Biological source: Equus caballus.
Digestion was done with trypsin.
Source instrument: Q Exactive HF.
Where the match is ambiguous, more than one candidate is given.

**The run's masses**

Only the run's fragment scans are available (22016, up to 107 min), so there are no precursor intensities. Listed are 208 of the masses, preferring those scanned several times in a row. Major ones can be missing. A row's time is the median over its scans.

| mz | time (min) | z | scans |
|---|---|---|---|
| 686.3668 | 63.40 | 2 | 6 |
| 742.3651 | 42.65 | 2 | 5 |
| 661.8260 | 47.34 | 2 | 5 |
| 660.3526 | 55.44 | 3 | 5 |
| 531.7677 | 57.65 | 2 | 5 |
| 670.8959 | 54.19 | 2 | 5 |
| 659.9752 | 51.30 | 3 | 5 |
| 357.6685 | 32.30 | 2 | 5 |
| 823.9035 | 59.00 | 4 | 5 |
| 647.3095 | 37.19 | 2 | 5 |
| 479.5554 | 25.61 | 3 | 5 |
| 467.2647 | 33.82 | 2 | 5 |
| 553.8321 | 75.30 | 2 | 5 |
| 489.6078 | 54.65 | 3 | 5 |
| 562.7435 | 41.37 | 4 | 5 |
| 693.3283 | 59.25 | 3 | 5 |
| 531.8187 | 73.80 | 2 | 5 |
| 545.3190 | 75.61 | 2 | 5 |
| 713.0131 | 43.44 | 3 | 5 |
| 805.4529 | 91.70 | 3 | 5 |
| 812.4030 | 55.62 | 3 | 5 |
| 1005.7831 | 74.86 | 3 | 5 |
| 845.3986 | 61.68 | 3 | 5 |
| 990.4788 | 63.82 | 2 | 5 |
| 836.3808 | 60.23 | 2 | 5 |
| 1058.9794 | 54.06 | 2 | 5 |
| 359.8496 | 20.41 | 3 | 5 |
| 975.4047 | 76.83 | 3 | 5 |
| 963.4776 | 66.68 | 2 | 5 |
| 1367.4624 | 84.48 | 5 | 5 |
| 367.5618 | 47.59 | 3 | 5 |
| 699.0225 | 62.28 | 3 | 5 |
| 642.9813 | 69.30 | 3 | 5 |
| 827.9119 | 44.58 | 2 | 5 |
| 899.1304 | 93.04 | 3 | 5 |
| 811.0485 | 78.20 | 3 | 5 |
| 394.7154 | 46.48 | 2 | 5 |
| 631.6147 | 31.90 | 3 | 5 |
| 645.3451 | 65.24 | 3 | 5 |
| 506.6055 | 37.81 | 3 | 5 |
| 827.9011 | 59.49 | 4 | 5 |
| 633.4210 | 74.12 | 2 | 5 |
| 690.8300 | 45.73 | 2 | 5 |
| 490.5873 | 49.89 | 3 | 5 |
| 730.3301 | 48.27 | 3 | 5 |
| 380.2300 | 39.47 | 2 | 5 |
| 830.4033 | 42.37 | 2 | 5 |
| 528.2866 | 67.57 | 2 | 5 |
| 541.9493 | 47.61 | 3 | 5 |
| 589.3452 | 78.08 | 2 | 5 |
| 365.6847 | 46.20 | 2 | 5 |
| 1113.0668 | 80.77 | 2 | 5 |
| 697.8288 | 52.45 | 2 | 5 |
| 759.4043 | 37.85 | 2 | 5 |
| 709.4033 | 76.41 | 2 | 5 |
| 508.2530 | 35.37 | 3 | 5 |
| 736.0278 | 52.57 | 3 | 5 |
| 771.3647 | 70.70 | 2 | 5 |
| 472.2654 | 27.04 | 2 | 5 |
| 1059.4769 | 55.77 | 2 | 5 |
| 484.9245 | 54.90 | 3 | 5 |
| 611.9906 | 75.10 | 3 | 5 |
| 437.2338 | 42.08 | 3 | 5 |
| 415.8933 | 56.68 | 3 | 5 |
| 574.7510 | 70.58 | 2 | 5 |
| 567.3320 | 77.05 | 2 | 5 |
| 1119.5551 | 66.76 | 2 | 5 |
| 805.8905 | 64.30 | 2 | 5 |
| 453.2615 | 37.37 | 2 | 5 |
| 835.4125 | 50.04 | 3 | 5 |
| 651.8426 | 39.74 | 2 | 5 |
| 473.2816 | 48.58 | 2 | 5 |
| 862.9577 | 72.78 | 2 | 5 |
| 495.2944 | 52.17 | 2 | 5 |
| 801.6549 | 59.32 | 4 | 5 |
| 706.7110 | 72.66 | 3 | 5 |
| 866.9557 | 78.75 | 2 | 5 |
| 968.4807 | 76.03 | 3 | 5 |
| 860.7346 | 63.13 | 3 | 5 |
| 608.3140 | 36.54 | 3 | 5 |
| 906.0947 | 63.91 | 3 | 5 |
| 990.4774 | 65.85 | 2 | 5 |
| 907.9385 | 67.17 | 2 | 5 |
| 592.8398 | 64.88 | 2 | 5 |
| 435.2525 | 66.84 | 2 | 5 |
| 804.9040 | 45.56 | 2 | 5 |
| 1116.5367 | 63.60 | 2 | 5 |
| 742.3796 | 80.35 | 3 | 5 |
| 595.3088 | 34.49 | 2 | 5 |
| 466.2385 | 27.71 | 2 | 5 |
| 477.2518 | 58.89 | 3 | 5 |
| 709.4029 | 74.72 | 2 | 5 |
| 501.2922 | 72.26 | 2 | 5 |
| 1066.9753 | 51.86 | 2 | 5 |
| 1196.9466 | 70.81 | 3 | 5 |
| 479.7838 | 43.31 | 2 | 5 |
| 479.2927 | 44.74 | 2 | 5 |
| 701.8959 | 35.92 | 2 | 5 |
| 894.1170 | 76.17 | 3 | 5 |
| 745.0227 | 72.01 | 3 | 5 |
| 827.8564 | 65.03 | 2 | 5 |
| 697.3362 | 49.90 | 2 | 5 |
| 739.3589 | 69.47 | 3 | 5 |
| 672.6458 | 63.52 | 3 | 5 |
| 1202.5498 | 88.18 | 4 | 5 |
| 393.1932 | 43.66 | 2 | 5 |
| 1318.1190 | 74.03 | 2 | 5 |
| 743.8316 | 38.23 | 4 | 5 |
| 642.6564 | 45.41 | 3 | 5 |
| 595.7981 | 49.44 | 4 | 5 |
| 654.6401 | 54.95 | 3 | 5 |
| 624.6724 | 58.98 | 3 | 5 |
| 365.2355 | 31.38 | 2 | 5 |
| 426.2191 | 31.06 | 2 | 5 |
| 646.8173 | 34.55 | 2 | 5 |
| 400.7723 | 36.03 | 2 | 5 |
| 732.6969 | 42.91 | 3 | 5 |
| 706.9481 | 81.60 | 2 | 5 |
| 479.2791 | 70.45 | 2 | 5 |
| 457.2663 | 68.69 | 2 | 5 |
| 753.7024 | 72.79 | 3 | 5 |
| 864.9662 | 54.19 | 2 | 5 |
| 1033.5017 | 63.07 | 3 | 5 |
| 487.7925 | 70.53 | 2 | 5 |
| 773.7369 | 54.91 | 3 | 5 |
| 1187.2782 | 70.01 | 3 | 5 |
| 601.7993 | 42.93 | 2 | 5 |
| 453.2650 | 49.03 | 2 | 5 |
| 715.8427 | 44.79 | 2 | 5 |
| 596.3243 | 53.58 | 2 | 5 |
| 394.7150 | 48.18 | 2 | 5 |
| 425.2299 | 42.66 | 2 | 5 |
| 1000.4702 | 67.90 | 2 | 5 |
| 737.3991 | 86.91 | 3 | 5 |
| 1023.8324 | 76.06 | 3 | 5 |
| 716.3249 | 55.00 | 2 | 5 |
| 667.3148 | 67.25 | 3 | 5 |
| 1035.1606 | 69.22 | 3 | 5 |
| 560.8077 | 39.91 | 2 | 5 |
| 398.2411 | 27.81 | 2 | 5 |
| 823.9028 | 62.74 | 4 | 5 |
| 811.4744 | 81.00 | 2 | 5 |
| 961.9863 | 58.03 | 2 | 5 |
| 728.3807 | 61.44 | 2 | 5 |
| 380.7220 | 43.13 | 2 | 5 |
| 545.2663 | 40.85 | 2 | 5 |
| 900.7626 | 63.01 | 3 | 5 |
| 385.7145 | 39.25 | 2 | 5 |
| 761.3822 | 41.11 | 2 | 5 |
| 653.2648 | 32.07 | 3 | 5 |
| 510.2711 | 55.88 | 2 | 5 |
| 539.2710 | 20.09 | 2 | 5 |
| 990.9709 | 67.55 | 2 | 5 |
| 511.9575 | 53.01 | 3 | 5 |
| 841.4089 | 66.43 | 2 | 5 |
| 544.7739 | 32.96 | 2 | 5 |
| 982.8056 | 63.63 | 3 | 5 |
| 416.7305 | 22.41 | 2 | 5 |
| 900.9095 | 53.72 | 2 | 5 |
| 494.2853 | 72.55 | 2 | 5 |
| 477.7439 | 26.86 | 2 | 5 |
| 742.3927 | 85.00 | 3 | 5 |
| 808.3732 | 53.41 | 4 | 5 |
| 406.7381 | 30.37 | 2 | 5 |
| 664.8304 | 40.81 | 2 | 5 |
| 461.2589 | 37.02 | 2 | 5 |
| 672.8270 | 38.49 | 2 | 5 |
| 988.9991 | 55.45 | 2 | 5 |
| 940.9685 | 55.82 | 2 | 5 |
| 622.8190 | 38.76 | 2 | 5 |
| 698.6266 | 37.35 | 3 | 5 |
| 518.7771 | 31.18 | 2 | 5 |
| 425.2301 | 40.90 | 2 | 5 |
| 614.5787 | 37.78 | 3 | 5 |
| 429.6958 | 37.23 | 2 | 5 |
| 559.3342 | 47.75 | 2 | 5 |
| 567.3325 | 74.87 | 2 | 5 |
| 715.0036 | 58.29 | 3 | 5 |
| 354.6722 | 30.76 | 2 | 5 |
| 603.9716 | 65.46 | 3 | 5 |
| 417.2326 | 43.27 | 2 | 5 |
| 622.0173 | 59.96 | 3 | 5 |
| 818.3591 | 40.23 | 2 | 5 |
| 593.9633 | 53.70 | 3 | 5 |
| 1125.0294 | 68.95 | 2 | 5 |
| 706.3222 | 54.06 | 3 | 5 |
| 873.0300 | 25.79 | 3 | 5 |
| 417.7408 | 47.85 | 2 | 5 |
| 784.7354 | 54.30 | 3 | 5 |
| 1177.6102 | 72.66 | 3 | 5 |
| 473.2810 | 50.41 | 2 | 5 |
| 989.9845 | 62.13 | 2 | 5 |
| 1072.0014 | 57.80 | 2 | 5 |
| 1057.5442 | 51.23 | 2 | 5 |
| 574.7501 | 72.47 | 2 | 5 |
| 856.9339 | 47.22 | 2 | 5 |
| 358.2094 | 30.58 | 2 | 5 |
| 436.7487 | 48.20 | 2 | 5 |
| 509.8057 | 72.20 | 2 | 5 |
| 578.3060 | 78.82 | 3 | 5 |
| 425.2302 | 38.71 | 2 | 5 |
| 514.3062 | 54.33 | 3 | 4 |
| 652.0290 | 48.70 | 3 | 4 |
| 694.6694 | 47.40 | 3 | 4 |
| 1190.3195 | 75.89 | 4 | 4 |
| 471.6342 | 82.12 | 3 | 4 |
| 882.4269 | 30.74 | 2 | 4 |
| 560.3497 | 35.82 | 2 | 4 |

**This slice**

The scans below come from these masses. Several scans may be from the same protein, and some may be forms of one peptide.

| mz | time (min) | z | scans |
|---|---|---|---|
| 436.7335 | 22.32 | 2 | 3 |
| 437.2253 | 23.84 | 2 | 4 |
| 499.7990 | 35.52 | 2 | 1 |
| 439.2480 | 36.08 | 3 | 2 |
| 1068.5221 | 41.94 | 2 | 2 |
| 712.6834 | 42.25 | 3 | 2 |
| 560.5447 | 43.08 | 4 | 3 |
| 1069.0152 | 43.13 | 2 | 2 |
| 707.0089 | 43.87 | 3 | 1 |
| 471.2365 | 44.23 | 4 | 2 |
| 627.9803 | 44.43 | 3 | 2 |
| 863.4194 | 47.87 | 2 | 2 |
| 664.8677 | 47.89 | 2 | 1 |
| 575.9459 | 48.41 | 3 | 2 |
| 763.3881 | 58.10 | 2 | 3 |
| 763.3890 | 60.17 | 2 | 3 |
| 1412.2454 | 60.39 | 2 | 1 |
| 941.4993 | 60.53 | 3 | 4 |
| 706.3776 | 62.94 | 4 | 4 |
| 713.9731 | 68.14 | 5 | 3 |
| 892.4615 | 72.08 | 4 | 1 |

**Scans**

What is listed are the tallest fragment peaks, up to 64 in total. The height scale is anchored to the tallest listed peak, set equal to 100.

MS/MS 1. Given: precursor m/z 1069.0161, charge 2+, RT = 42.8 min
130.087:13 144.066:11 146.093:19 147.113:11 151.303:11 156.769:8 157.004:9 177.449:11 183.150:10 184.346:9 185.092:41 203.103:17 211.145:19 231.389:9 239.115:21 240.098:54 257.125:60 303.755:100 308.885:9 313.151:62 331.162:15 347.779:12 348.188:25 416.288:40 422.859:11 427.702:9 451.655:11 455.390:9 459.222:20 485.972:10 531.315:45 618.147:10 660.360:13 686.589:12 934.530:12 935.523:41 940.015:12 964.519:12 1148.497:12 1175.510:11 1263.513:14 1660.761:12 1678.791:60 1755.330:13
Peak assignments:
- 130.087: y(1)-17
- 147.113: y(1)
- 183.150: internal PL-28
- 185.092: b(2)-18
- 203.103: b(2)
- 211.145: internal PL
- 257.125: internal QQ
- 313.151: b(3)-18
- 331.162: b(3)
- 416.288: y(4)
- 459.222: b(4)
- 531.315: y(5)
- 660.360: y(6)
- 935.523: y(8)
- 1678.791: y(14)
Interpretation: TTQQPLEEC(+57.02)DFKEN(+0.98)GLVK, probability 90%

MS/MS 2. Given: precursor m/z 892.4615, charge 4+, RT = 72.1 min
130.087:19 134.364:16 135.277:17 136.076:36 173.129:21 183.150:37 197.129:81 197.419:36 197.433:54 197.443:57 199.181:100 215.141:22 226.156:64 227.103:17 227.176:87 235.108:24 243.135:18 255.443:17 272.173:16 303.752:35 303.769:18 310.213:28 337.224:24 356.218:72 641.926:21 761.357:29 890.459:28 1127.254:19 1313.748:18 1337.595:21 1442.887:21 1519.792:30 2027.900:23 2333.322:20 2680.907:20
Peak assignments:
- 199.181: a(2)
- 227.176: b(2)
- 272.173: y(2)
- 356.218: b(3)
- 761.357: y(6)
- 1519.792: y(13)
Interpretation: LLELDPLPKEDEDPDTPKPVSFTVKETVC(+57.02)PR as its M+2 isotope, probability 60%

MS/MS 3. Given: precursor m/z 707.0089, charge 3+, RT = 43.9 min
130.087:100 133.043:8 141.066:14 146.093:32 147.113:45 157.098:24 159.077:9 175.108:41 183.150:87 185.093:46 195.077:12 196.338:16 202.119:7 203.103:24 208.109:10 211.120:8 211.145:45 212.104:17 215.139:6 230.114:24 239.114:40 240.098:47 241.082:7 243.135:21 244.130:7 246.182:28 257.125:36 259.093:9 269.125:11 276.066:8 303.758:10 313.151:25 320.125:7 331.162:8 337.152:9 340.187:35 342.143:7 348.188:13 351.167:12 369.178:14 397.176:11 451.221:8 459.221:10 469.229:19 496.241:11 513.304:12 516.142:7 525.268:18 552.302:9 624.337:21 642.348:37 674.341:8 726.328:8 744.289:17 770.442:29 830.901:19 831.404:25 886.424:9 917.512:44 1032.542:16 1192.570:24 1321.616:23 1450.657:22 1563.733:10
Against scan 1, the neutral mass is about 18.01 Da lighter. The peaks in common include that scan's b(2), b(3), b(4) and y(1). Shifted by that mass: that scan's y(5) to 513.304, y(6) to 642.348, y(8) to 917.512.
Peak assignments:
- 130.087: y(1)-17
- 133.043: imm. C(cam)
- 147.113: y(1)
- 175.108: a(2)
- 183.150: internal PL-28
- 185.093: b(2)-18
- 202.119: internal TQ-28
- 203.103: b(2)
- 211.145: internal PL
- 212.104: internal TQ-18
- 215.139: internal LE-28
- 230.114: internal TQ
- 241.082: internal EE-18
- 243.135: internal LE
- 246.182: y(2)
- 257.125: internal QQ
- 259.093: internal EE
- 276.066: internal C(+57.02)D
- 313.151: b(3)-18
- 331.162: b(3)
- 340.187: internal PLE
- 397.176: internal EN(-17.03)GL
- 459.221: b(4)
- 469.229: internal PLEE
- 513.304: y(5)
- 624.337: y(6)-18
- 642.348: y(6)
- 744.289: internal PLEEC(+57.02)D
- 770.442: y(7)
- 830.901: y(14)^2
- 831.404: y(14)^2 isotope
- 886.424: y(15)-17^2
- 917.512: y(8)
- 1032.542: y(9)
- 1192.570: y(10)
- 1321.616: y(11)
- 1450.657: y(12)
- 1563.733: y(13)
Interpretation: TTQQPLEEC(+57.02)DFKEN(-17.03)GLVK, probability 70%

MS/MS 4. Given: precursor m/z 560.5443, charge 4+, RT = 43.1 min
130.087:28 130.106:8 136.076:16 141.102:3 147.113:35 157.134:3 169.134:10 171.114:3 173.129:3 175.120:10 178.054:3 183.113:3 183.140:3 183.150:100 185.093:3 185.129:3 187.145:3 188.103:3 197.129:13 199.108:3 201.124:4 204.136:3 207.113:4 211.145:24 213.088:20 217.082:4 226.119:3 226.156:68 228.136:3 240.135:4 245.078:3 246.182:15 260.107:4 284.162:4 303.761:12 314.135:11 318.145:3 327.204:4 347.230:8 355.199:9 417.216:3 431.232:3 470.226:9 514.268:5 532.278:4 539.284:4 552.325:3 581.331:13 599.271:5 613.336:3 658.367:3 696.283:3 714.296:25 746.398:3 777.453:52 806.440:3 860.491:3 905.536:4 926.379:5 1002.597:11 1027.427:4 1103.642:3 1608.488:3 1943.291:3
Peak assignments:
- 130.087: y(1)-17
- 147.113: y(1)
- 169.134: internal PV-28
- 171.114: internal TP-28
- 173.129: internal TV-28
- 183.113: internal TV-18
- 183.150: a(2)
- 185.093: internal DP-28
- 197.129: internal PV
- 199.108: internal TP
- 201.124: internal TV
- 211.145: b(2)
- 213.088: internal DP
- 217.082: internal DT
- 226.156: internal PK
- 245.078: internal ED
- 246.182: y(2)
- 284.162: internal PVS
- 314.135: internal PDT
- 327.204: internal TPK
- 347.230: y(3)
- 355.199: internal PKE
- 431.232: internal PVSF
- 470.226: internal PKED
- 532.278: internal PVSFT
- 539.284: internal PDTPK
- 552.325: y(10)^2
- 581.331: y(5)
- 599.271: internal PKEDE
- 658.367: y(12)^2
- 714.296: internal PKEDED
- 777.453: y(7)
- 905.536: y(8)
- 1002.597: y(9)
- 1103.642: y(10)
Interpretation: PLPKEDEDPDTPKPVSFTVK, probability 99%

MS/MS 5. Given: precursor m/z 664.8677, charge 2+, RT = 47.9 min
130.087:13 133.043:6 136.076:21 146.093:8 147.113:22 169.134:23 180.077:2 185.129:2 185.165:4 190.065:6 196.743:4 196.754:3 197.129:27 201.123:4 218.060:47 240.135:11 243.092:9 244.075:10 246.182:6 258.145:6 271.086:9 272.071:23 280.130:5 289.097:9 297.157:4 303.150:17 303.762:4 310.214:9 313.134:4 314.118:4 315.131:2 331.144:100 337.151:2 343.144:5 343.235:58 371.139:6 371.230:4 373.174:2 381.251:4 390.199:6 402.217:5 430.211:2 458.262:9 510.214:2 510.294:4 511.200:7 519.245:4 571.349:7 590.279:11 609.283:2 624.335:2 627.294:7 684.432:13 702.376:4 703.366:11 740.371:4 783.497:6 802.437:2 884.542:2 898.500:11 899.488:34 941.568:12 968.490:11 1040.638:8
Peak assignments:
- 130.087: y(1)-17
- 133.043: imm. C(cam)
- 147.113: y(1)
- 240.135: internal VGT-18
- 246.182: y(2)
- 258.145: internal VGT
- 271.086: b(2)-18
- 272.071: b(2)-17
- 289.097: b(2)
- 343.235: y(3)
- 371.139: b(3)-17
- 371.230: internal GTVI
- 458.262: y(4)
- 571.349: y(5)
- 627.294: b(6)-18
- 684.432: y(6)
- 740.371: b(7)-18
- 783.497: y(7)
- 884.542: y(8)
- 941.568: y(9)
- 968.490: b(9)-18
- 1040.638: y(10)
Interpretation: QC(+57.02)VGTVILDPVK, probability 99%

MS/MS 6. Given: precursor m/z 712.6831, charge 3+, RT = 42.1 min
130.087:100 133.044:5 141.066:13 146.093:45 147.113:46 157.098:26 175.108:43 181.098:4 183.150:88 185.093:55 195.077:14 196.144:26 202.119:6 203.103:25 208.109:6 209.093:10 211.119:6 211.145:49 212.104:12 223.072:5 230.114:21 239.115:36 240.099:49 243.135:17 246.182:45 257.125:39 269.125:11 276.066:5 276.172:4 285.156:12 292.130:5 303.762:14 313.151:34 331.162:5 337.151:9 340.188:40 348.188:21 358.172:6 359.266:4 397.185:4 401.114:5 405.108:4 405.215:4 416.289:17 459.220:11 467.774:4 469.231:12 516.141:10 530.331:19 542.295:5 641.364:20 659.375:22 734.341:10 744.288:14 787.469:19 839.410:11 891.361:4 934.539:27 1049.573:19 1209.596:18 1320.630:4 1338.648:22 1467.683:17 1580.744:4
Compared with scan 1, the neutral mass is about 0.99 Da lighter. The peaks in common include that scan's b(2), b(3), b(4), y(1) and y(4). Moved by the same mass: scan 1's y(5) to 530.331, y(6) to 659.375, y(8) to 934.539.
Peak assignments:
- 130.087: y(1)-17
- 133.044: imm. C(cam)
- 147.113: y(1)
- 175.108: a(2)
- 183.150: internal PL-28
- 185.093: b(2)-18
- 202.119: internal TQ-28
- 203.103: b(2)
- 211.145: internal PL
- 212.104: internal TQ-18
- 230.114: internal TQ
- 243.135: internal LE
- 246.182: y(2)
- 257.125: internal QQ
- 276.066: internal C(+57.02)D
- 276.172: internal FK
- 285.156: internal NGL
- 313.151: b(3)-18
- 331.162: b(3)
- 340.188: internal PLE
- 358.172: internal TQQ
- 359.266: y(3)
- 405.108: internal EC(+57.02)D
- 405.215: internal FKE
- 416.289: y(4)
- 459.220: b(4)
- 467.774: y(8)^2
- 469.231: internal PLEE
- 530.331: y(5)
- 641.364: y(6)-18
- 659.375: y(6)
- 734.341: y(12)^2
- 744.288: internal PLEEC(+57.02)D
- 787.469: y(7)
- 839.410: y(14)^2
- 934.539: y(8)
- 1049.573: y(9)
- 1209.596: y(10)
- 1320.630: y(11)-18
- 1338.648: y(11)
- 1467.683: y(12)
Interpretation: TTQQPLEEC(+57.02)DFKENGLVK, probability 99%

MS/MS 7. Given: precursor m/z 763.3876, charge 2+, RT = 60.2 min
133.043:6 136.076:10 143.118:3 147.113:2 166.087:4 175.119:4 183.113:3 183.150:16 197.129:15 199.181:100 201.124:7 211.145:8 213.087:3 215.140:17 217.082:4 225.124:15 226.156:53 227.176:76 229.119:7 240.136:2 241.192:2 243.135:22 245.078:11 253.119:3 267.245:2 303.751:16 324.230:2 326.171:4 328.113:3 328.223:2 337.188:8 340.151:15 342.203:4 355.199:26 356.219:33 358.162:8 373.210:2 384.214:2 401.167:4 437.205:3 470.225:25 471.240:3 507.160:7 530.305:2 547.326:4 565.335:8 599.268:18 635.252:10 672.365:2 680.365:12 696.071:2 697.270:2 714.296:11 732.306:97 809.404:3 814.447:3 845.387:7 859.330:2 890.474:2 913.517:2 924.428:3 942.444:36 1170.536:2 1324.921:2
Peak assignments:
- 183.150: internal PL-28
- 199.181: a(2)
- 201.124: internal LD-28
- 211.145: internal PL
- 213.087: internal DP
- 215.140: internal LE-28
- 225.124: internal LE-18
- 226.156: internal PK
- 227.176: b(2)
- 229.119: internal LD
- 243.135: internal LE
- 245.078: y(2)-18
- 326.171: internal LDP
- 328.223: a(3)
- 337.188: internal PKE-18
- 340.151: internal ELD-18
- 355.199: internal PKE
- 356.219: b(3)
- 358.162: internal ELD
- 470.225: internal PKED
- 507.160: y(4)
- 565.335: internal PLPKE
- 599.268: internal PKEDE
- 635.252: y(5)
- 680.365: internal PLPKED
- 714.296: y(6)-18
- 732.306: y(6)
- 845.387: y(7)
- 924.428: y(8)-18
- 942.444: y(8)
Interpretation: LLELDPLPKEDED, probability 99%

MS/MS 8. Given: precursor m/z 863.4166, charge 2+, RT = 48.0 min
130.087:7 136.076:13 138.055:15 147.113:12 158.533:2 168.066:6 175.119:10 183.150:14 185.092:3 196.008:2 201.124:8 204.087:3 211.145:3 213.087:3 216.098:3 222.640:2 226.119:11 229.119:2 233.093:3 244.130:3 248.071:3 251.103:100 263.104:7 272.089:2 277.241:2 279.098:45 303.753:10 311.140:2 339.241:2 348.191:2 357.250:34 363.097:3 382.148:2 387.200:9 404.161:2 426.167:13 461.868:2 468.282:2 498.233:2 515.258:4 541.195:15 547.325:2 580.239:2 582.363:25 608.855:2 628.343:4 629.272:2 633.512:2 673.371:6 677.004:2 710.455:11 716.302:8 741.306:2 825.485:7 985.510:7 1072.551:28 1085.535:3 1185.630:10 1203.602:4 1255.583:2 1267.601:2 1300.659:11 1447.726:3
Peak assignments:
- 130.087: y(1)-17
- 136.076: imm. Y
- 147.113: y(1)
- 183.150: internal PI-28
- 201.124: internal IS
- 211.145: internal PI
- 226.119: internal PQ
- 229.119: internal DI
- 244.130: internal DK
- 248.071: internal SC(+57.02)
- 251.103: a(2)
- 263.104: internal FD
- 279.098: b(2)
- 311.140: internal YF
- 339.241: y(3)-18
- 357.250: y(3)
- 363.097: internal SC(+57.02)D
- 404.161: internal C(+57.02)DK
- 426.167: b(3)
- 468.282: y(4)-17
- 541.195: b(4)
- 582.363: y(5)
- 710.455: y(6)
- 741.306: b(6)
- 825.485: y(7)
- 985.510: y(8)
- 1072.551: y(9)
- 1185.630: y(10)
- 1300.659: y(11)
- 1447.726: y(12)
Interpretation: DYFDISC(+57.02)DKPQPIK, probability 99%
Likely co-fragmented peptide: NGGETSEM(+15.99)YLIQPDR, charge 2, m/z 863.40; its peaks: y(1) 175.119, y(3) 387.200, y(4) 515.258, y(5) 628.343, y(10) 1267.601

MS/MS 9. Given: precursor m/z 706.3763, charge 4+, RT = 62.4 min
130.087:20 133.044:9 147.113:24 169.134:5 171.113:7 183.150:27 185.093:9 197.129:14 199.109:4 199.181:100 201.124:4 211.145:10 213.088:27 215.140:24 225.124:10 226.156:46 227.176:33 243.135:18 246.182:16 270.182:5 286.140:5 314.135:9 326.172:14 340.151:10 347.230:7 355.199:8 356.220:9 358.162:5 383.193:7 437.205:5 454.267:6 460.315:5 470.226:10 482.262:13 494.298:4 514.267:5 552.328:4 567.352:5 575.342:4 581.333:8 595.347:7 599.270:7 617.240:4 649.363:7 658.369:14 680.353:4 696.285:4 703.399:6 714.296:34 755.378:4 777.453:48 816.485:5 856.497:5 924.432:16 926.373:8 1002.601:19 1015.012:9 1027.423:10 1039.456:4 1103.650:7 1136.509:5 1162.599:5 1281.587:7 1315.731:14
Compared with scan 4, this peptide measures about 583.33 Da heavier. Recurring here: scan 4's y(2), y(3), y(5), y(7), y(9), y(10), y(10)^2 and y(12)^2.
Peak assignments:
- 130.087: y(1)-17
- 147.113: y(1)
- 169.134: internal PV-28
- 171.113: internal TP-28
- 183.150: internal PL-28
- 185.093: internal DP-28
- 197.129: internal PV
- 199.109: internal TP
- 199.181: a(2)
- 201.124: internal TV
- 211.145: internal PL
- 213.088: internal DP
- 215.140: internal LE-28
- 225.124: internal LE-18
- 226.156: internal PK
- 227.176: b(2)
- 243.135: internal LE
- 246.182: y(2)
- 314.135: internal PDT
- 326.172: internal LDP
- 340.151: internal ELD-18
- 347.230: y(3)
- 355.199: internal PKE
- 356.220: b(3)
- 358.162: internal ELD
- 470.226: internal PKED
- 494.298: y(4)
- 552.328: y(10)^2
- 581.333: y(5)
- 599.270: internal PKEDE
- 649.363: y(12)-18^2
- 658.369: y(12)^2
- 714.296: internal PKEDED
- 777.453: y(7)
- 1002.601: y(9)
- 1015.012: y(18)^2
- 1103.650: y(10)
- 1315.731: y(12)
Interpretation: LLELDPLPKEDEDPDTPKPVSFTVK, probability 99%

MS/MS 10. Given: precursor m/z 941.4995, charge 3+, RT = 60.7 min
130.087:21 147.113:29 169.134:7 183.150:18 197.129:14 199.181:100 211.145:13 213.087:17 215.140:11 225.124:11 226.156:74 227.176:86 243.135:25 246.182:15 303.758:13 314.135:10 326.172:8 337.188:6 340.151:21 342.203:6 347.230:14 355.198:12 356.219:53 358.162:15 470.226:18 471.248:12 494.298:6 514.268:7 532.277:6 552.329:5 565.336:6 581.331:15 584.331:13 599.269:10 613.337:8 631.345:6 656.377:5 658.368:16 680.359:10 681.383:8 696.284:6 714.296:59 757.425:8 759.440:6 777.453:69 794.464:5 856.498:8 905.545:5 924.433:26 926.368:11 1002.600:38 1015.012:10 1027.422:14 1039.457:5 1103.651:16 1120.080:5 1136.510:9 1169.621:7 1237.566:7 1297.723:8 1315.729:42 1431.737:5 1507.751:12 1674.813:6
Same neutral mass as scan 9, at another charge, but 2 min earlier. Recurring here: scan 9's y(5), y(7), y(9), y(10), y(10)^2, y(12), y(12)^2 and y(18)^2.
Peak assignments:
- 130.087: y(1)-17
- 147.113: y(1)
- 169.134: internal PV-28
- 183.150: internal PL-28
- 197.129: internal PV
- 199.181: a(2)
- 211.145: internal PL
- 213.087: internal DP
- 215.140: internal LE-28
- 225.124: internal LE-18
- 226.156: internal PK
- 227.176: b(2)
- 243.135: internal LE
- 246.182: y(2)
- 314.135: internal PDT
- 326.172: internal LDP
- 337.188: internal PKE-18
- 340.151: internal ELD-18
- 347.230: y(3)
- 355.198: internal PKE
- 356.219: b(3)
- 358.162: internal ELD
- 470.226: internal PKED
- 471.248: internal LELD
- 494.298: y(4)
- 532.277: internal PVSFT
- 552.329: y(10)^2
- 565.336: internal PLPKE
- 581.331: y(5)
- 584.331: b(5)
- 599.269: internal PKEDE
- 631.345: internal PVSFTV
- 656.377: internal PKPVSF
- 658.368: y(12)^2
- 680.359: internal PLPKED
- 681.383: b(6)
- 714.296: internal PKEDED
- 759.440: y(7)-18
- 777.453: y(7)
- 794.464: b(7)
- 905.545: y(8)
- 1002.600: y(9)
- 1015.012: y(18)^2
- 1103.651: y(10)
- 1120.080: y(20)^2
- 1297.723: y(12)-18
- 1315.729: y(12)
- 1507.751: b(13)
- 1674.813: y(15)
Interpretation: LLELDPLPKEDEDPDTPKPVSFTVK, probability 99%

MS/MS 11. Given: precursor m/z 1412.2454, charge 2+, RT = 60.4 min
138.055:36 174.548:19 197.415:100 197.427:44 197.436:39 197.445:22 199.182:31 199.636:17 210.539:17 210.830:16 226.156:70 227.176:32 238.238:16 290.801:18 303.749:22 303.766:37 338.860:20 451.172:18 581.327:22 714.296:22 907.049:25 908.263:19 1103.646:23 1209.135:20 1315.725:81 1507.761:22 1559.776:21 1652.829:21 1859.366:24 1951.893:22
Peak assignments:
- 199.182: a(2)
- 227.176: b(2)
- 581.327: y(5)
- 714.296: internal PKEDED
- 1103.646: y(10)
- 1315.725: y(12)
- 1507.761: b(13)
- 1559.776: y(14)
Interpretation: LLELDPLPKEDEDPDTPKPVSFTVK as its M+1 isotope, probability 60%

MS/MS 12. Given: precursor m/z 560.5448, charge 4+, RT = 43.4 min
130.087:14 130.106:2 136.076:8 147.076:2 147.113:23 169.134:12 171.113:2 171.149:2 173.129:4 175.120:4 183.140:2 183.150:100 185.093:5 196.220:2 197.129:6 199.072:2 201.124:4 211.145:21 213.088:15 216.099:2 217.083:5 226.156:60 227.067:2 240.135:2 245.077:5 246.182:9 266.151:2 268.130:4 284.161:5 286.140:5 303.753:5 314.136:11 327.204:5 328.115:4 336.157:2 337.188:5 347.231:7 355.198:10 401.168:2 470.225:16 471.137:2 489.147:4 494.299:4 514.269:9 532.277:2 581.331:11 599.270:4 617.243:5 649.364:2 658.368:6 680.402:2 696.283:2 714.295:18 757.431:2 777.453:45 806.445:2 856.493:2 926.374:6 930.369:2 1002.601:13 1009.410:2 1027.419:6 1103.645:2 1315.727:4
Same precursor as scan 4 and at about the same time. Shared peaks include that scan's y(1), y(2), y(3), y(5), y(7), y(9), y(10) and y(12)^2.
Peak assignments:
- 130.087: y(1)-17
- 147.113: y(1)
- 169.134: internal PV-28
- 173.129: internal TV-28
- 183.150: a(2)
- 185.093: internal DP-28
- 197.129: internal PV
- 199.072: internal DT-18
- 201.124: internal TV
- 211.145: b(2)
- 213.088: internal DP
- 217.083: internal DT
- 226.156: internal PK
- 227.067: internal ED-18
- 245.077: internal ED
- 246.182: y(2)
- 266.151: internal PVS-18
- 284.161: internal PVS
- 314.136: internal PDT
- 327.204: internal TPK
- 328.115: internal DPD
- 336.157: internal SFT
- 337.188: internal PKE-18
- 347.231: y(3)
- 355.198: internal PKE
- 470.225: internal PKED
- 489.147: internal EDED
- 494.299: y(4)
- 532.277: internal PVSFT
- 581.331: y(5)
- 599.270: internal PKEDE
- 649.364: y(12)-18^2
- 658.368: y(12)^2
- 680.402: y(6)
- 714.295: internal PKEDED
- 777.453: y(7)
- 1002.601: y(9)
- 1103.645: y(10)
- 1315.727: y(12)
Interpretation: PLPKEDEDPDTPKPVSFTVK, probability 99%

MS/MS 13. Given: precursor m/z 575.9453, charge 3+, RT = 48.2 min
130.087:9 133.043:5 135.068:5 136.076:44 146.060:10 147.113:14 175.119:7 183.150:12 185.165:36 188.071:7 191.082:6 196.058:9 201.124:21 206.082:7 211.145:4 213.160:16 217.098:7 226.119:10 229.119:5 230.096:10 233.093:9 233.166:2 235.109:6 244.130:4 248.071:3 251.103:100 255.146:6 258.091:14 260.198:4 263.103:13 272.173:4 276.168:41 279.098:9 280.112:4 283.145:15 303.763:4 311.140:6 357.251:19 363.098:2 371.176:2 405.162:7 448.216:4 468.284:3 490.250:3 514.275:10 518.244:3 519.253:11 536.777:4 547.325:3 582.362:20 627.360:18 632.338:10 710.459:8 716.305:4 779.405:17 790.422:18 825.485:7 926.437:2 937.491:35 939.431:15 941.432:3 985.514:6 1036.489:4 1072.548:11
The same neutral mass as scan 8, in a different charge state and at about the same time. The peaks in common include scan 8's b(2), y(1), y(3), y(5), y(6), y(7), y(8) and y(9).
Peak assignments:
- 130.087: y(1)-17
- 133.043: imm. C(cam)
- 136.076: imm. Y
- 147.113: y(1)
- 251.103: a(2)
- 260.198: y(2)
- 279.098: b(2)
- 357.251: y(3)
- 363.098: internal SC(+57.02)D
- 468.284: y(4)-17
- 536.777: y(9)^2
- 582.362: y(5)
- 710.459: y(6)
- 825.485: y(7)
- 985.514: y(8)
- 1072.548: y(9)
Interpretation: DYFDISC(+57.02)DKPQPIK, probability 99%

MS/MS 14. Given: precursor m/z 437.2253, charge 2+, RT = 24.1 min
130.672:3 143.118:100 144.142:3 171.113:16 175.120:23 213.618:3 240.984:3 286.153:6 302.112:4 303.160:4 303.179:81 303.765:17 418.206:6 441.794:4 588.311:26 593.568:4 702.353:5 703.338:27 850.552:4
Peak assignments:
- 143.118: a(2)
- 171.113: b(2)
- 175.120: y(1)
- 286.153: y(2)-17
- 303.179: y(2)
- 418.206: y(3)
- 588.311: y(5)
- 703.338: y(6)
Interpretation: AVDGLN(+0.98)QR, probability 99%

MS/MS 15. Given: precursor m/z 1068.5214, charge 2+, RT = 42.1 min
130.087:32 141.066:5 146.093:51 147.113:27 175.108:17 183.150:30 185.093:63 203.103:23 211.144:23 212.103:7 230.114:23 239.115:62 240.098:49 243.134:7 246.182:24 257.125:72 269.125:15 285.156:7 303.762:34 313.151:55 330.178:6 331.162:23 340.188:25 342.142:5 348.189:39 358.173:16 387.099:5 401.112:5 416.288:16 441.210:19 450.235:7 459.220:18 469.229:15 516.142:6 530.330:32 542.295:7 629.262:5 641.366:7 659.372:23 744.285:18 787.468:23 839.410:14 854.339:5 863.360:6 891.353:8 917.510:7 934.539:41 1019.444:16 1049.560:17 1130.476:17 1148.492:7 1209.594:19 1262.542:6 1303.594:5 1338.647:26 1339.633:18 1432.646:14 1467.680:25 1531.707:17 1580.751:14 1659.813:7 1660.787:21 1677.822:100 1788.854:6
Same neutral mass as scan 6, at another charge and at about the same time. Recurring here: that scan's y(6), y(7), y(8), y(9), y(10), y(11), y(12) and y(14)^2.
Peak assignments:
- 130.087: y(1)-17
- 147.113: y(1)
- 175.108: a(2)
- 183.150: internal PL-28
- 185.093: b(2)-18
- 203.103: b(2)
- 211.144: internal PL
- 212.103: internal TQ-18
- 230.114: internal TQ
- 243.134: internal LE
- 246.182: y(2)
- 257.125: internal QQ
- 285.156: internal NGL
- 313.151: b(3)-18
- 331.162: b(3)
- 340.188: internal PLE
- 358.173: internal TQQ
- 416.288: y(4)
- 441.210: b(4)-18
- 459.220: b(4)
- 469.229: internal PLEE
- 530.330: y(5)
- 629.262: internal PLEEC(+57.02)
- 641.366: y(6)-18
- 659.372: y(6)
- 744.285: internal PLEEC(+57.02)D
- 787.468: y(7)
- 839.410: y(14)^2
- 917.510: y(8)-17
- 934.539: y(8)
- 1049.560: y(9)
- 1209.594: y(10)
- 1338.647: y(11)
- 1467.680: y(12)
- 1580.751: y(13)
- 1659.813: y(14)-18
- 1660.787: y(14)-17
- 1677.822: y(14)
- 1788.854: y(15)-17
Interpretation: TTQQPLEEC(+57.02)DFKENGLVK, probability 99%

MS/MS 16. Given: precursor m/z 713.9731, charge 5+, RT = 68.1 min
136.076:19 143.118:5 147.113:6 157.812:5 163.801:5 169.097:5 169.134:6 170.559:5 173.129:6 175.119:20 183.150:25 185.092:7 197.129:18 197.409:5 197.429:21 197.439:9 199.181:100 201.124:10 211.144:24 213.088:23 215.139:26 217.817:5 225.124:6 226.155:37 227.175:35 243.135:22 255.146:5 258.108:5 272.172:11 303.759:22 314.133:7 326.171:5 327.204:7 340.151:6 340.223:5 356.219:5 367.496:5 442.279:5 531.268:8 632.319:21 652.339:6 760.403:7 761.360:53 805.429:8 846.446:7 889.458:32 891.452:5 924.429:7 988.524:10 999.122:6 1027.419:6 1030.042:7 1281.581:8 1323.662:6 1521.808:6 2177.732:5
Peak assignments:
- 169.134: internal PV-28
- 173.129: internal TV-28
- 175.119: y(1)
- 183.150: internal PL-28
- 185.092: internal DP-28
- 197.129: internal PV
- 199.181: a(2)
- 201.124: internal TV
- 211.144: internal PL
- 213.088: internal DP
- 215.139: internal LE-28
- 225.124: internal LE-18
- 226.155: internal PK
- 227.175: b(2)
- 243.135: internal LE
- 255.146: y(2)-17
- 272.172: y(2)
- 314.133: internal PDT
- 326.171: internal LDP
- 327.204: internal TPK
- 356.219: b(3)
- 531.268: y(4)
- 632.319: y(5)
- 760.403: y(13)^2
- 761.360: y(6)
- 889.458: y(7)
- 988.524: y(8)
- 1323.662: y(11)
Interpretation: LLELDPLPKEDEDPDTPKPVSFTVKETVC(+57.02)PR as its M+1 isotope, probability 90%

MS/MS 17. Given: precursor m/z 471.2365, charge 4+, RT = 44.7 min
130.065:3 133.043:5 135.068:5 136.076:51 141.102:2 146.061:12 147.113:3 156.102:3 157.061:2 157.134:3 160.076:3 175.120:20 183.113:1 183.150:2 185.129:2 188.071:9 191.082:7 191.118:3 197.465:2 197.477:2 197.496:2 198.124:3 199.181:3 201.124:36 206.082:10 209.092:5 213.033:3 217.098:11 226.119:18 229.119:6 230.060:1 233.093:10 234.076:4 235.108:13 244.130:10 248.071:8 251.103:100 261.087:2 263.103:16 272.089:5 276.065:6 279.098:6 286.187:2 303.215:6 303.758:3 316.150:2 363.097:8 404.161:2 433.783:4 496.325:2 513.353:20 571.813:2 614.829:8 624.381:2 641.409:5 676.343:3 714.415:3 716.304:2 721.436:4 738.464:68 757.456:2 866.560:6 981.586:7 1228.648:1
Against scan 8, the neutral mass is about 156.10 Da heavier. Shared peaks include that scan's b(2). Shifted by that mass: scan 8's y(1) to 303.215 (y(2) here), y(3) to 513.353 (y(4) here), y(5) to 738.464 (y(6) here), y(6) to 866.560 (y(7) here), y(7) to 981.586 (y(8) here).
Peak assignments:
- 133.043: imm. C(cam)
- 136.076: imm. Y
- 175.120: y(1)
- 183.113: internal IS-18
- 198.124: internal PQ-28
- 201.124: internal IS
- 226.119: internal PQ
- 229.119: internal DI
- 230.060: internal SC(+57.02)-18
- 235.108: internal FD-28
- 244.130: internal DK
- 248.071: internal SC(+57.02)
- 251.103: a(2)
- 261.087: b(2)-18
- 263.103: internal FD
- 276.065: internal C(+57.02)D
- 279.098: b(2)
- 286.187: y(2)-17
- 303.215: y(2)
- 316.150: internal DIS
- 363.097: internal SC(+57.02)D
- 404.161: internal C(+57.02)DK
- 433.783: y(7)^2
- 496.325: y(4)-17
- 513.353: y(4)
- 614.829: y(10)^2
- 624.381: y(5)-17
- 641.409: y(5)
- 721.436: y(6)-17
- 738.464: y(6)
- 866.560: y(7)
- 981.586: y(8)
- 1228.648: y(10)
Interpretation: DYFDISC(+57.02)DKPQPIKR, probability 99%

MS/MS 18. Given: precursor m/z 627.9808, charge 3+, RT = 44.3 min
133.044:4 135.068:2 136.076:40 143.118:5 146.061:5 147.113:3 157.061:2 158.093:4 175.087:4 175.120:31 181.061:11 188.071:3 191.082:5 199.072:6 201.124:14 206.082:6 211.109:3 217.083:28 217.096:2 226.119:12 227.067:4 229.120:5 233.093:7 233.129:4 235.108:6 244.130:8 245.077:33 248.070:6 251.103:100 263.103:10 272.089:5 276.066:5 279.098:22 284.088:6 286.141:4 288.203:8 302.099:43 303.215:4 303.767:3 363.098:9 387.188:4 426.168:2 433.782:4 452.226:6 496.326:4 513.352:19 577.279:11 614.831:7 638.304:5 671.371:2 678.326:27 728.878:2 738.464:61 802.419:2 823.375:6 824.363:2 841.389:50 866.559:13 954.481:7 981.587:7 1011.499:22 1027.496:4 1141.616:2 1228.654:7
Same neutral mass as scan 17, at another charge and at about the same time. Shared peaks include scan 17's y(2), y(4), y(6), y(7), y(7)^2, y(8), y(10) and y(10)^2.
Peak assignments:
- 133.044: imm. C(cam)
- 136.076: imm. Y
- 158.093: y(1)-17
- 175.120: y(1)
- 201.124: internal IS
- 226.119: internal PQ
- 229.120: internal DI
- 235.108: internal FD-28
- 244.130: internal DK
- 248.070: internal SC(+57.02)
- 251.103: a(2)
- 263.103: internal FD
- 276.066: internal C(+57.02)D
- 279.098: b(2)
- 303.215: y(2)
- 363.098: internal SC(+57.02)D
- 426.168: b(3)
- 433.782: y(7)^2
- 496.326: y(4)-17
- 513.352: y(4)
- 614.831: y(10)^2
- 671.371: y(11)^2
- 728.878: y(12)^2
- 738.464: y(6)
- 802.419: y(13)^2
- 866.559: y(7)
- 981.587: y(8)
- 1141.616: y(9)
- 1228.654: y(10)
Interpretation: DYFDISC(+57.02)DKPQPIKR, probability 99%
Likely co-fragmented peptide: DEGLYTC(+57.02)ELR, charge 2, m/z 628.29; its peaks: b(2) 245.077, y(2) 288.203, b(3) 302.099, y(4) 577.279, y(5) 678.326, y(6) 841.389, y(8) 1011.499

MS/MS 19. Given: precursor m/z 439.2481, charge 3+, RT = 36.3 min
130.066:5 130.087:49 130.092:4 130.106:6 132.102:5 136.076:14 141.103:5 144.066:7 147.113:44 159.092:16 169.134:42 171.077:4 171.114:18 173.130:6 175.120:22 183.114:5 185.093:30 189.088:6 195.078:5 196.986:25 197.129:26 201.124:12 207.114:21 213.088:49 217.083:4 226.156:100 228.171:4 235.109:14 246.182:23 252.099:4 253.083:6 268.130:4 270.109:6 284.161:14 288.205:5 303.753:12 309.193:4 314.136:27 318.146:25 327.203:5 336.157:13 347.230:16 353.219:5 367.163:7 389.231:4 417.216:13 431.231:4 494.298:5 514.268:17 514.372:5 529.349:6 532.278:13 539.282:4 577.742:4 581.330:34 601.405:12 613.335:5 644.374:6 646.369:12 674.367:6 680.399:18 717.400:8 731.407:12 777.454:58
Relative to scan 4, this peptide measures about 923.43 Da lighter. Shared peaks include scan 4's y(1), y(2), y(3), y(5) and y(7).
Peak assignments:
- 130.087: y(1)-17
- 147.113: y(1)
- 185.093: a(2)
- 195.078: b(2)-18
- 213.088: b(2)
- 228.171: y(2)-18
- 246.182: y(2)
- 284.161: internal PVS
- 309.193: internal TPK-18
- 314.136: b(3)
- 318.146: internal SFT-18
- 327.203: internal TPK
- 336.157: internal SFT
- 347.230: y(3)
- 389.231: y(7)^2
- 431.231: internal PVSF
- 494.298: y(4)
- 532.278: internal PVSFT
- 539.282: b(5)
- 581.330: y(5)
- 680.399: y(6)
- 717.400: b(7)-18
- 777.454: y(7)
Interpretation: PDTPKPVSFTVK, probability 99%

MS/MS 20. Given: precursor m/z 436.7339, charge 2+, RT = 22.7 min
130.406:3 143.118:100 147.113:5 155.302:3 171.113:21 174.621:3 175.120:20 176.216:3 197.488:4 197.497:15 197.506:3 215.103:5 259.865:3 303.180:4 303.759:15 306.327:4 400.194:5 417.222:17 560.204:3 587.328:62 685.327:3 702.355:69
Compared with scan 14, this peptide measures about 0.98 Da lighter. The peaks in common include that scan's b(2), y(1) and y(2). Shifted by that mass: that scan's y(3) to 417.222, y(5) to 587.328, y(6) to 702.355.
Peak assignments:
- 143.118: a(2)
- 171.113: b(2)
- 175.120: y(1)
- 215.103: internal VD
- 303.180: y(2)
- 400.194: y(3)-17
- 417.222: y(3)
- 587.328: y(5)
- 685.327: y(6)-17
- 702.355: y(6)
Interpretation: AVDGLNQR, probability 99%

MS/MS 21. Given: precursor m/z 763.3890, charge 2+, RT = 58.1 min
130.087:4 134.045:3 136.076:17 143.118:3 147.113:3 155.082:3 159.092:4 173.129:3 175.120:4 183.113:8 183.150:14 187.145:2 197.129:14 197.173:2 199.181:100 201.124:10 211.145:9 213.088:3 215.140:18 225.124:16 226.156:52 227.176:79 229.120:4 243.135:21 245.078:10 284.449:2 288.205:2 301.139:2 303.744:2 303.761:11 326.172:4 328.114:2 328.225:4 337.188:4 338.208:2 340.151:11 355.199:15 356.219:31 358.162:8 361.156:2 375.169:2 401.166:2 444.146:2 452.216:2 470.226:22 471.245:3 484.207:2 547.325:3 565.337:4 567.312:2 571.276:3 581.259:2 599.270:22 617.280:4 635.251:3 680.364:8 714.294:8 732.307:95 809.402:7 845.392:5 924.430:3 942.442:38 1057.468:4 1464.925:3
Same precursor as scan 7, but 2 min earlier. Recurring here: that scan's b(2), b(3), y(5), y(6), y(7) and y(8).
Peak assignments:
- 134.045: y(1)
- 183.150: internal PL-28
- 199.181: a(2)
- 201.124: internal LD-28
- 211.145: internal PL
- 213.088: internal DP
- 215.140: internal LE-28
- 225.124: internal LE-18
- 226.156: internal PK
- 227.176: b(2)
- 229.120: internal LD
- 243.135: internal LE
- 245.078: y(2)-18
- 326.172: internal LDP
- 328.225: a(3)
- 337.188: internal PKE-18
- 338.208: b(3)-18
- 340.151: internal ELD-18
- 355.199: internal PKE
- 356.219: b(3)
- 358.162: internal ELD
- 470.226: internal PKED
- 471.245: internal LELD
- 565.337: internal PLPKE
- 599.270: internal PKEDE
- 635.251: y(5)
- 680.364: internal PLPKED
- 714.294: y(6)-18
- 732.307: y(6)
- 845.392: y(7)
- 924.430: y(8)-18
- 942.442: y(8)
- 1057.468: y(9)
Interpretation: LLELDPLPKEDED, probability 99%

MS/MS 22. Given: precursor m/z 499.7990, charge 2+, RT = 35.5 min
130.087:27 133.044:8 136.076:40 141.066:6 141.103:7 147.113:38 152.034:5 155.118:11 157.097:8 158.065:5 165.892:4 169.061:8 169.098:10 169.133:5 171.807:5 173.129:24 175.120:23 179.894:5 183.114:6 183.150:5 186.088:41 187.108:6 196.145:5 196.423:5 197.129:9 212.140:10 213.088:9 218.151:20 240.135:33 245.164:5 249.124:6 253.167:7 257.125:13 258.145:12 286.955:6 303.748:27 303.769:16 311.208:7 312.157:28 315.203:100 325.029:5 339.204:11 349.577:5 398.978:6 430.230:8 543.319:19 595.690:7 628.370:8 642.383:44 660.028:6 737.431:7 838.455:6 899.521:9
Peak assignments:
- 130.087: y(1)-17
- 141.103: internal PA-28
- 147.113: y(1)
- 157.097: b(2)
- 169.098: internal PA
- 213.088: internal DP
- 218.151: y(2)
- 240.135: b(3)-18
- 258.145: b(3)
- 315.203: y(3)
- 339.204: b(4)-18
- 430.230: y(4)
- 543.319: y(5)
- 642.383: y(6)
- 899.521: y(9)
Interpretation: VGTVVLDPAK, probability 99%

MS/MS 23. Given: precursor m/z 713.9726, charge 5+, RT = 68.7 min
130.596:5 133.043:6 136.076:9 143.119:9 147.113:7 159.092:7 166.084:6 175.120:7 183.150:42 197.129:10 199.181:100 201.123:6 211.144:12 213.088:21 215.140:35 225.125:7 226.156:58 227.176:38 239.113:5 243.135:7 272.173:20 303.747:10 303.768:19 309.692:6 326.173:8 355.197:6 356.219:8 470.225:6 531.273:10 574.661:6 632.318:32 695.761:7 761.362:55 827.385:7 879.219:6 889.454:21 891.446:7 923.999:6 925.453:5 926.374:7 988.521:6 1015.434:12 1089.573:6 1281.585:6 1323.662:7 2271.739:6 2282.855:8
Peak assignments:
- 133.043: imm. C(cam)
- 175.120: y(1)
- 183.150: internal PL-28
- 197.129: internal PV
- 199.181: a(2)
- 201.123: internal TV
- 211.144: internal PL
- 213.088: internal DP
- 215.140: internal LE-28
- 225.125: internal LE-18
- 226.156: internal PK
- 227.176: b(2)
- 243.135: internal LE
- 272.173: y(2)
- 326.173: internal LDP
- 355.197: internal PKE
- 356.219: b(3)
- 470.225: internal PKED
- 531.273: y(4)
- 632.318: y(5)
- 761.362: y(6)
- 889.454: y(7)
- 988.521: y(8)
- 1089.573: y(9)
- 1323.662: y(11)
Interpretation: LLELDPLPKEDEDPDTPKPVSFTVKETVC(+57.02)PR as its M+1 isotope, probability 90%

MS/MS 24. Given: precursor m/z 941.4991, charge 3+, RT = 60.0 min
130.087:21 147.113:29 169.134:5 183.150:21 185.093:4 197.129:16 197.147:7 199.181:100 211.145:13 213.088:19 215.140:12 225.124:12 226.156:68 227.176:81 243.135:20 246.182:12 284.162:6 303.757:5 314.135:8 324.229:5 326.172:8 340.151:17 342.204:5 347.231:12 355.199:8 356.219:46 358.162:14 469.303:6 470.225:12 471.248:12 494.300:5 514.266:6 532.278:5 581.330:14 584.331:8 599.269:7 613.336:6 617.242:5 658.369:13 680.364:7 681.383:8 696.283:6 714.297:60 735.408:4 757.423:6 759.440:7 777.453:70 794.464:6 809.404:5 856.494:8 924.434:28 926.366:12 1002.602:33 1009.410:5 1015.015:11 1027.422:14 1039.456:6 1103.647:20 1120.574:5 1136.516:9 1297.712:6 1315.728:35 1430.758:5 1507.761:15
The same neutral mass as scan 9, at another charge, but 2 min earlier. Recurring here: scan 9's y(4), y(5), y(7), y(9), y(10), y(12), y(12)^2 and y(18)^2.
Peak assignments:
- 130.087: y(1)-17
- 147.113: y(1)
- 169.134: internal PV-28
- 183.150: internal PL-28
- 185.093: internal DP-28
- 197.129: internal PV
- 199.181: a(2)
- 211.145: internal PL
- 213.088: internal DP
- 215.140: internal LE-28
- 225.124: internal LE-18
- 226.156: internal PK
- 227.176: b(2)
- 243.135: internal LE
- 246.182: y(2)
- 284.162: internal PVS
- 314.135: internal PDT
- 326.172: internal LDP
- 340.151: internal ELD-18
- 347.231: y(3)
- 355.199: internal PKE
- 356.219: b(3)
- 358.162: internal ELD
- 469.303: b(4)
- 470.225: internal PKED
- 471.248: internal LELD
- 494.300: y(4)
- 532.278: internal PVSFT
- 581.330: y(5)
- 584.331: b(5)
- 599.269: internal PKEDE
- 658.369: y(12)^2
- 680.364: internal PLPKED
- 681.383: b(6)
- 714.297: internal PKEDED
- 759.440: y(7)-18
- 777.453: y(7)
- 794.464: b(7)
- 1002.602: y(9)
- 1015.015: y(18)^2
- 1103.647: y(10)
- 1297.712: y(12)-18
- 1315.728: y(12)
- 1430.758: y(13)
- 1507.761: b(13)
Interpretation: LLELDPLPKEDEDPDTPKPVSFTVK, probability 99%

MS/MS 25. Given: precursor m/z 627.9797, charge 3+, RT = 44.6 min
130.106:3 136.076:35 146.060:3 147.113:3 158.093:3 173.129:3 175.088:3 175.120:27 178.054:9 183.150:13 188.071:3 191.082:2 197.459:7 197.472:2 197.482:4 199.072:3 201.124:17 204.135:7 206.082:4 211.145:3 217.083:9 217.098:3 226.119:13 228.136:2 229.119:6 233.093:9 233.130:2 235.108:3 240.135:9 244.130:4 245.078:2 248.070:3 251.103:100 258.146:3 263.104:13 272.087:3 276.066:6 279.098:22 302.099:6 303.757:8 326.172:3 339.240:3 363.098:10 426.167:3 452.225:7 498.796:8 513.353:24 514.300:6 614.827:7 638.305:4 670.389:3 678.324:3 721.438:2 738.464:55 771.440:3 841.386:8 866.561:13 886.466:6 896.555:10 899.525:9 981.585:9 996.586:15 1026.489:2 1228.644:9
Same neutral mass as scan 17, at another charge and at about the same time. Recurring here: that scan's b(2), y(1), y(4), y(6), y(7), y(8), y(10) and y(10)^2.
Peak assignments:
- 136.076: imm. Y
- 158.093: y(1)-17
- 173.129: internal IS-28
- 175.120: y(1)
- 183.150: internal PI-28
- 201.124: internal IS
- 211.145: internal PI
- 226.119: internal PQ
- 229.119: internal DI
- 235.108: internal FD-28
- 244.130: internal DK
- 248.070: internal SC(+57.02)
- 251.103: a(2)
- 263.104: internal FD
- 276.066: internal C(+57.02)D
- 279.098: b(2)
- 339.240: internal PIK
- 363.098: internal SC(+57.02)D
- 426.167: b(3)
- 513.353: y(4)
- 614.827: y(10)^2
- 721.438: y(6)-17
- 738.464: y(6)
- 866.561: y(7)
- 981.585: y(8)
- 1228.644: y(10)
Interpretation: DYFDISC(+57.02)DKPQPIKR, probability 99%

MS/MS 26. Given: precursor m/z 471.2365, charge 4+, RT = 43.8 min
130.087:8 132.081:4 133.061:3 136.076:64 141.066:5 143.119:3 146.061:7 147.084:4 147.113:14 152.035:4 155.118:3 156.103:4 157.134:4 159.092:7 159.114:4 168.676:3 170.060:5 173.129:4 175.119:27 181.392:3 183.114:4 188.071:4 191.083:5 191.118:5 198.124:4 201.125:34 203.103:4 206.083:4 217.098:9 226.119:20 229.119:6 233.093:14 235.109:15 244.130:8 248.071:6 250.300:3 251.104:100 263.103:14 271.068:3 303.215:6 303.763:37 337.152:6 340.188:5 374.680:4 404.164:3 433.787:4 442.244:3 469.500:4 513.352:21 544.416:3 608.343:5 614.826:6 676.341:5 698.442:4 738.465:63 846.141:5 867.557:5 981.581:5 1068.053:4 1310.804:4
The same precursor as scan 17. Recurring here: scan 17's y(1), y(2), y(4), y(6), y(7)^2, y(8) and y(10)^2.
Peak assignments:
- 136.076: imm. Y
- 173.129: internal IS-28
- 175.119: y(1)
- 183.114: internal IS-18
- 198.124: internal PQ-28
- 201.125: internal IS
- 226.119: internal PQ
- 229.119: internal DI
- 235.109: internal FD-28
- 244.130: internal DK
- 248.071: internal SC(+57.02)
- 251.104: a(2)
- 263.103: internal FD
- 303.215: y(2)
- 404.164: internal C(+57.02)DK
- 433.787: y(7)^2
- 513.352: y(4)
- 614.826: y(10)^2
- 738.465: y(6)
- 981.581: y(8)
Interpretation: DYFDISC(+57.02)DKPQPIKR, probability 98%

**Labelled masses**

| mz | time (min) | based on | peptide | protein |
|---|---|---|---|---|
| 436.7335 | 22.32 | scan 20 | AVDGLNQR | Uncharacterized protein (A0A9L0TAT0) |
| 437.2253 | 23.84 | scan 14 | AVDGLN(+0.98)QR | Uncharacterized protein (A0A9L0TAT0) |
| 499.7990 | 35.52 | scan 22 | VGTVVLDPAK | Uncharacterized protein (A0A9L0TAT0) |
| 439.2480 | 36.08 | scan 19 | PDTPKPVSFTVK | Uncharacterized protein (A0A9L0TAT0) |
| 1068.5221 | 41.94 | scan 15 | TTQQPLEEC(+57.02)DFKENGLVK | Uncharacterized protein (A0A9L0TAT0) |
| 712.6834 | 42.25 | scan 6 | TTQQPLEEC(+57.02)DFKENGLVK | Uncharacterized protein (A0A9L0TAT0) |
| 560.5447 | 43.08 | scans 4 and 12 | PLPKEDEDPDTPKPVSFTVK | Uncharacterized protein (A0A9L0TAT0) |
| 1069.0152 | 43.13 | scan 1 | TTQQPLEEC(+57.02)DFKEN(+0.98)GLVK | Uncharacterized protein (A0A9L0TAT0) |
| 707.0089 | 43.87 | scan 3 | TTQQPLEEC(+57.02)DFKEN(-17.03)GLVK (uncertain) | Uncharacterized protein (A0A9L0TAT0), if the peptide is right |
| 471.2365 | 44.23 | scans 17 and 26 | DYFDISC(+57.02)DKPQPIKR | Uncharacterized protein (A0A9L0TAT0) |
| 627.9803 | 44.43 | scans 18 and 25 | DYFDISC(+57.02)DKPQPIKR | Uncharacterized protein (A0A9L0TAT0) |
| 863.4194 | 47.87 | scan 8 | DYFDISC(+57.02)DKPQPIK | Uncharacterized protein (A0A9L0TAT0) |
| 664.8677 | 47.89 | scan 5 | QC(+57.02)VGTVILDPVK | a variant or close relative of Uncharacterized protein (A0A9L0TAT0) |
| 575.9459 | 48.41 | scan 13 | DYFDISC(+57.02)DKPQPIK | Uncharacterized protein (A0A9L0TAT0) |
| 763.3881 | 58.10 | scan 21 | LLELDPLPKEDED | Uncharacterized protein (A0A9L0TAT0) |
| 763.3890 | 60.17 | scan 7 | LLELDPLPKEDED | Uncharacterized protein (A0A9L0TAT0) |
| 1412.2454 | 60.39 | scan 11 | LLELDPLPKEDEDPDTPKPVSFTVK as its M+1 isotope (uncertain) | Uncharacterized protein (A0A9L0TAT0), if the peptide is right |
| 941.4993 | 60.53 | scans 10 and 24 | LLELDPLPKEDEDPDTPKPVSFTVK | Uncharacterized protein (A0A9L0TAT0) |
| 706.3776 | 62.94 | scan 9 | LLELDPLPKEDEDPDTPKPVSFTVK | Uncharacterized protein (A0A9L0TAT0) |
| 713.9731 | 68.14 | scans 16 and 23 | LLELDPLPKEDEDPDTPKPVSFTVKETVC(+57.02)PR as its M+1 isotope | Uncharacterized protein (A0A9L0TAT0) |
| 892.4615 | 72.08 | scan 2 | LLELDPLPKEDEDPDTPKPVSFTVKETVC(+57.02)PR as its M+2 isotope (uncertain) | Uncharacterized protein (A0A9L0TAT0), if the peptide is right |

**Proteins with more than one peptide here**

- Scans 1, 4, 5, 6, 7, 8, 9, 10, 12, 13, 14, 15, 16, 17, 18, 19, 20, 21, 22, 23, 24, 25 and 26: 11 peptides of Uncharacterized protein (A0A9L0TAT0) or of its close relatives. Scans 2, 3 and 11 may belong here too.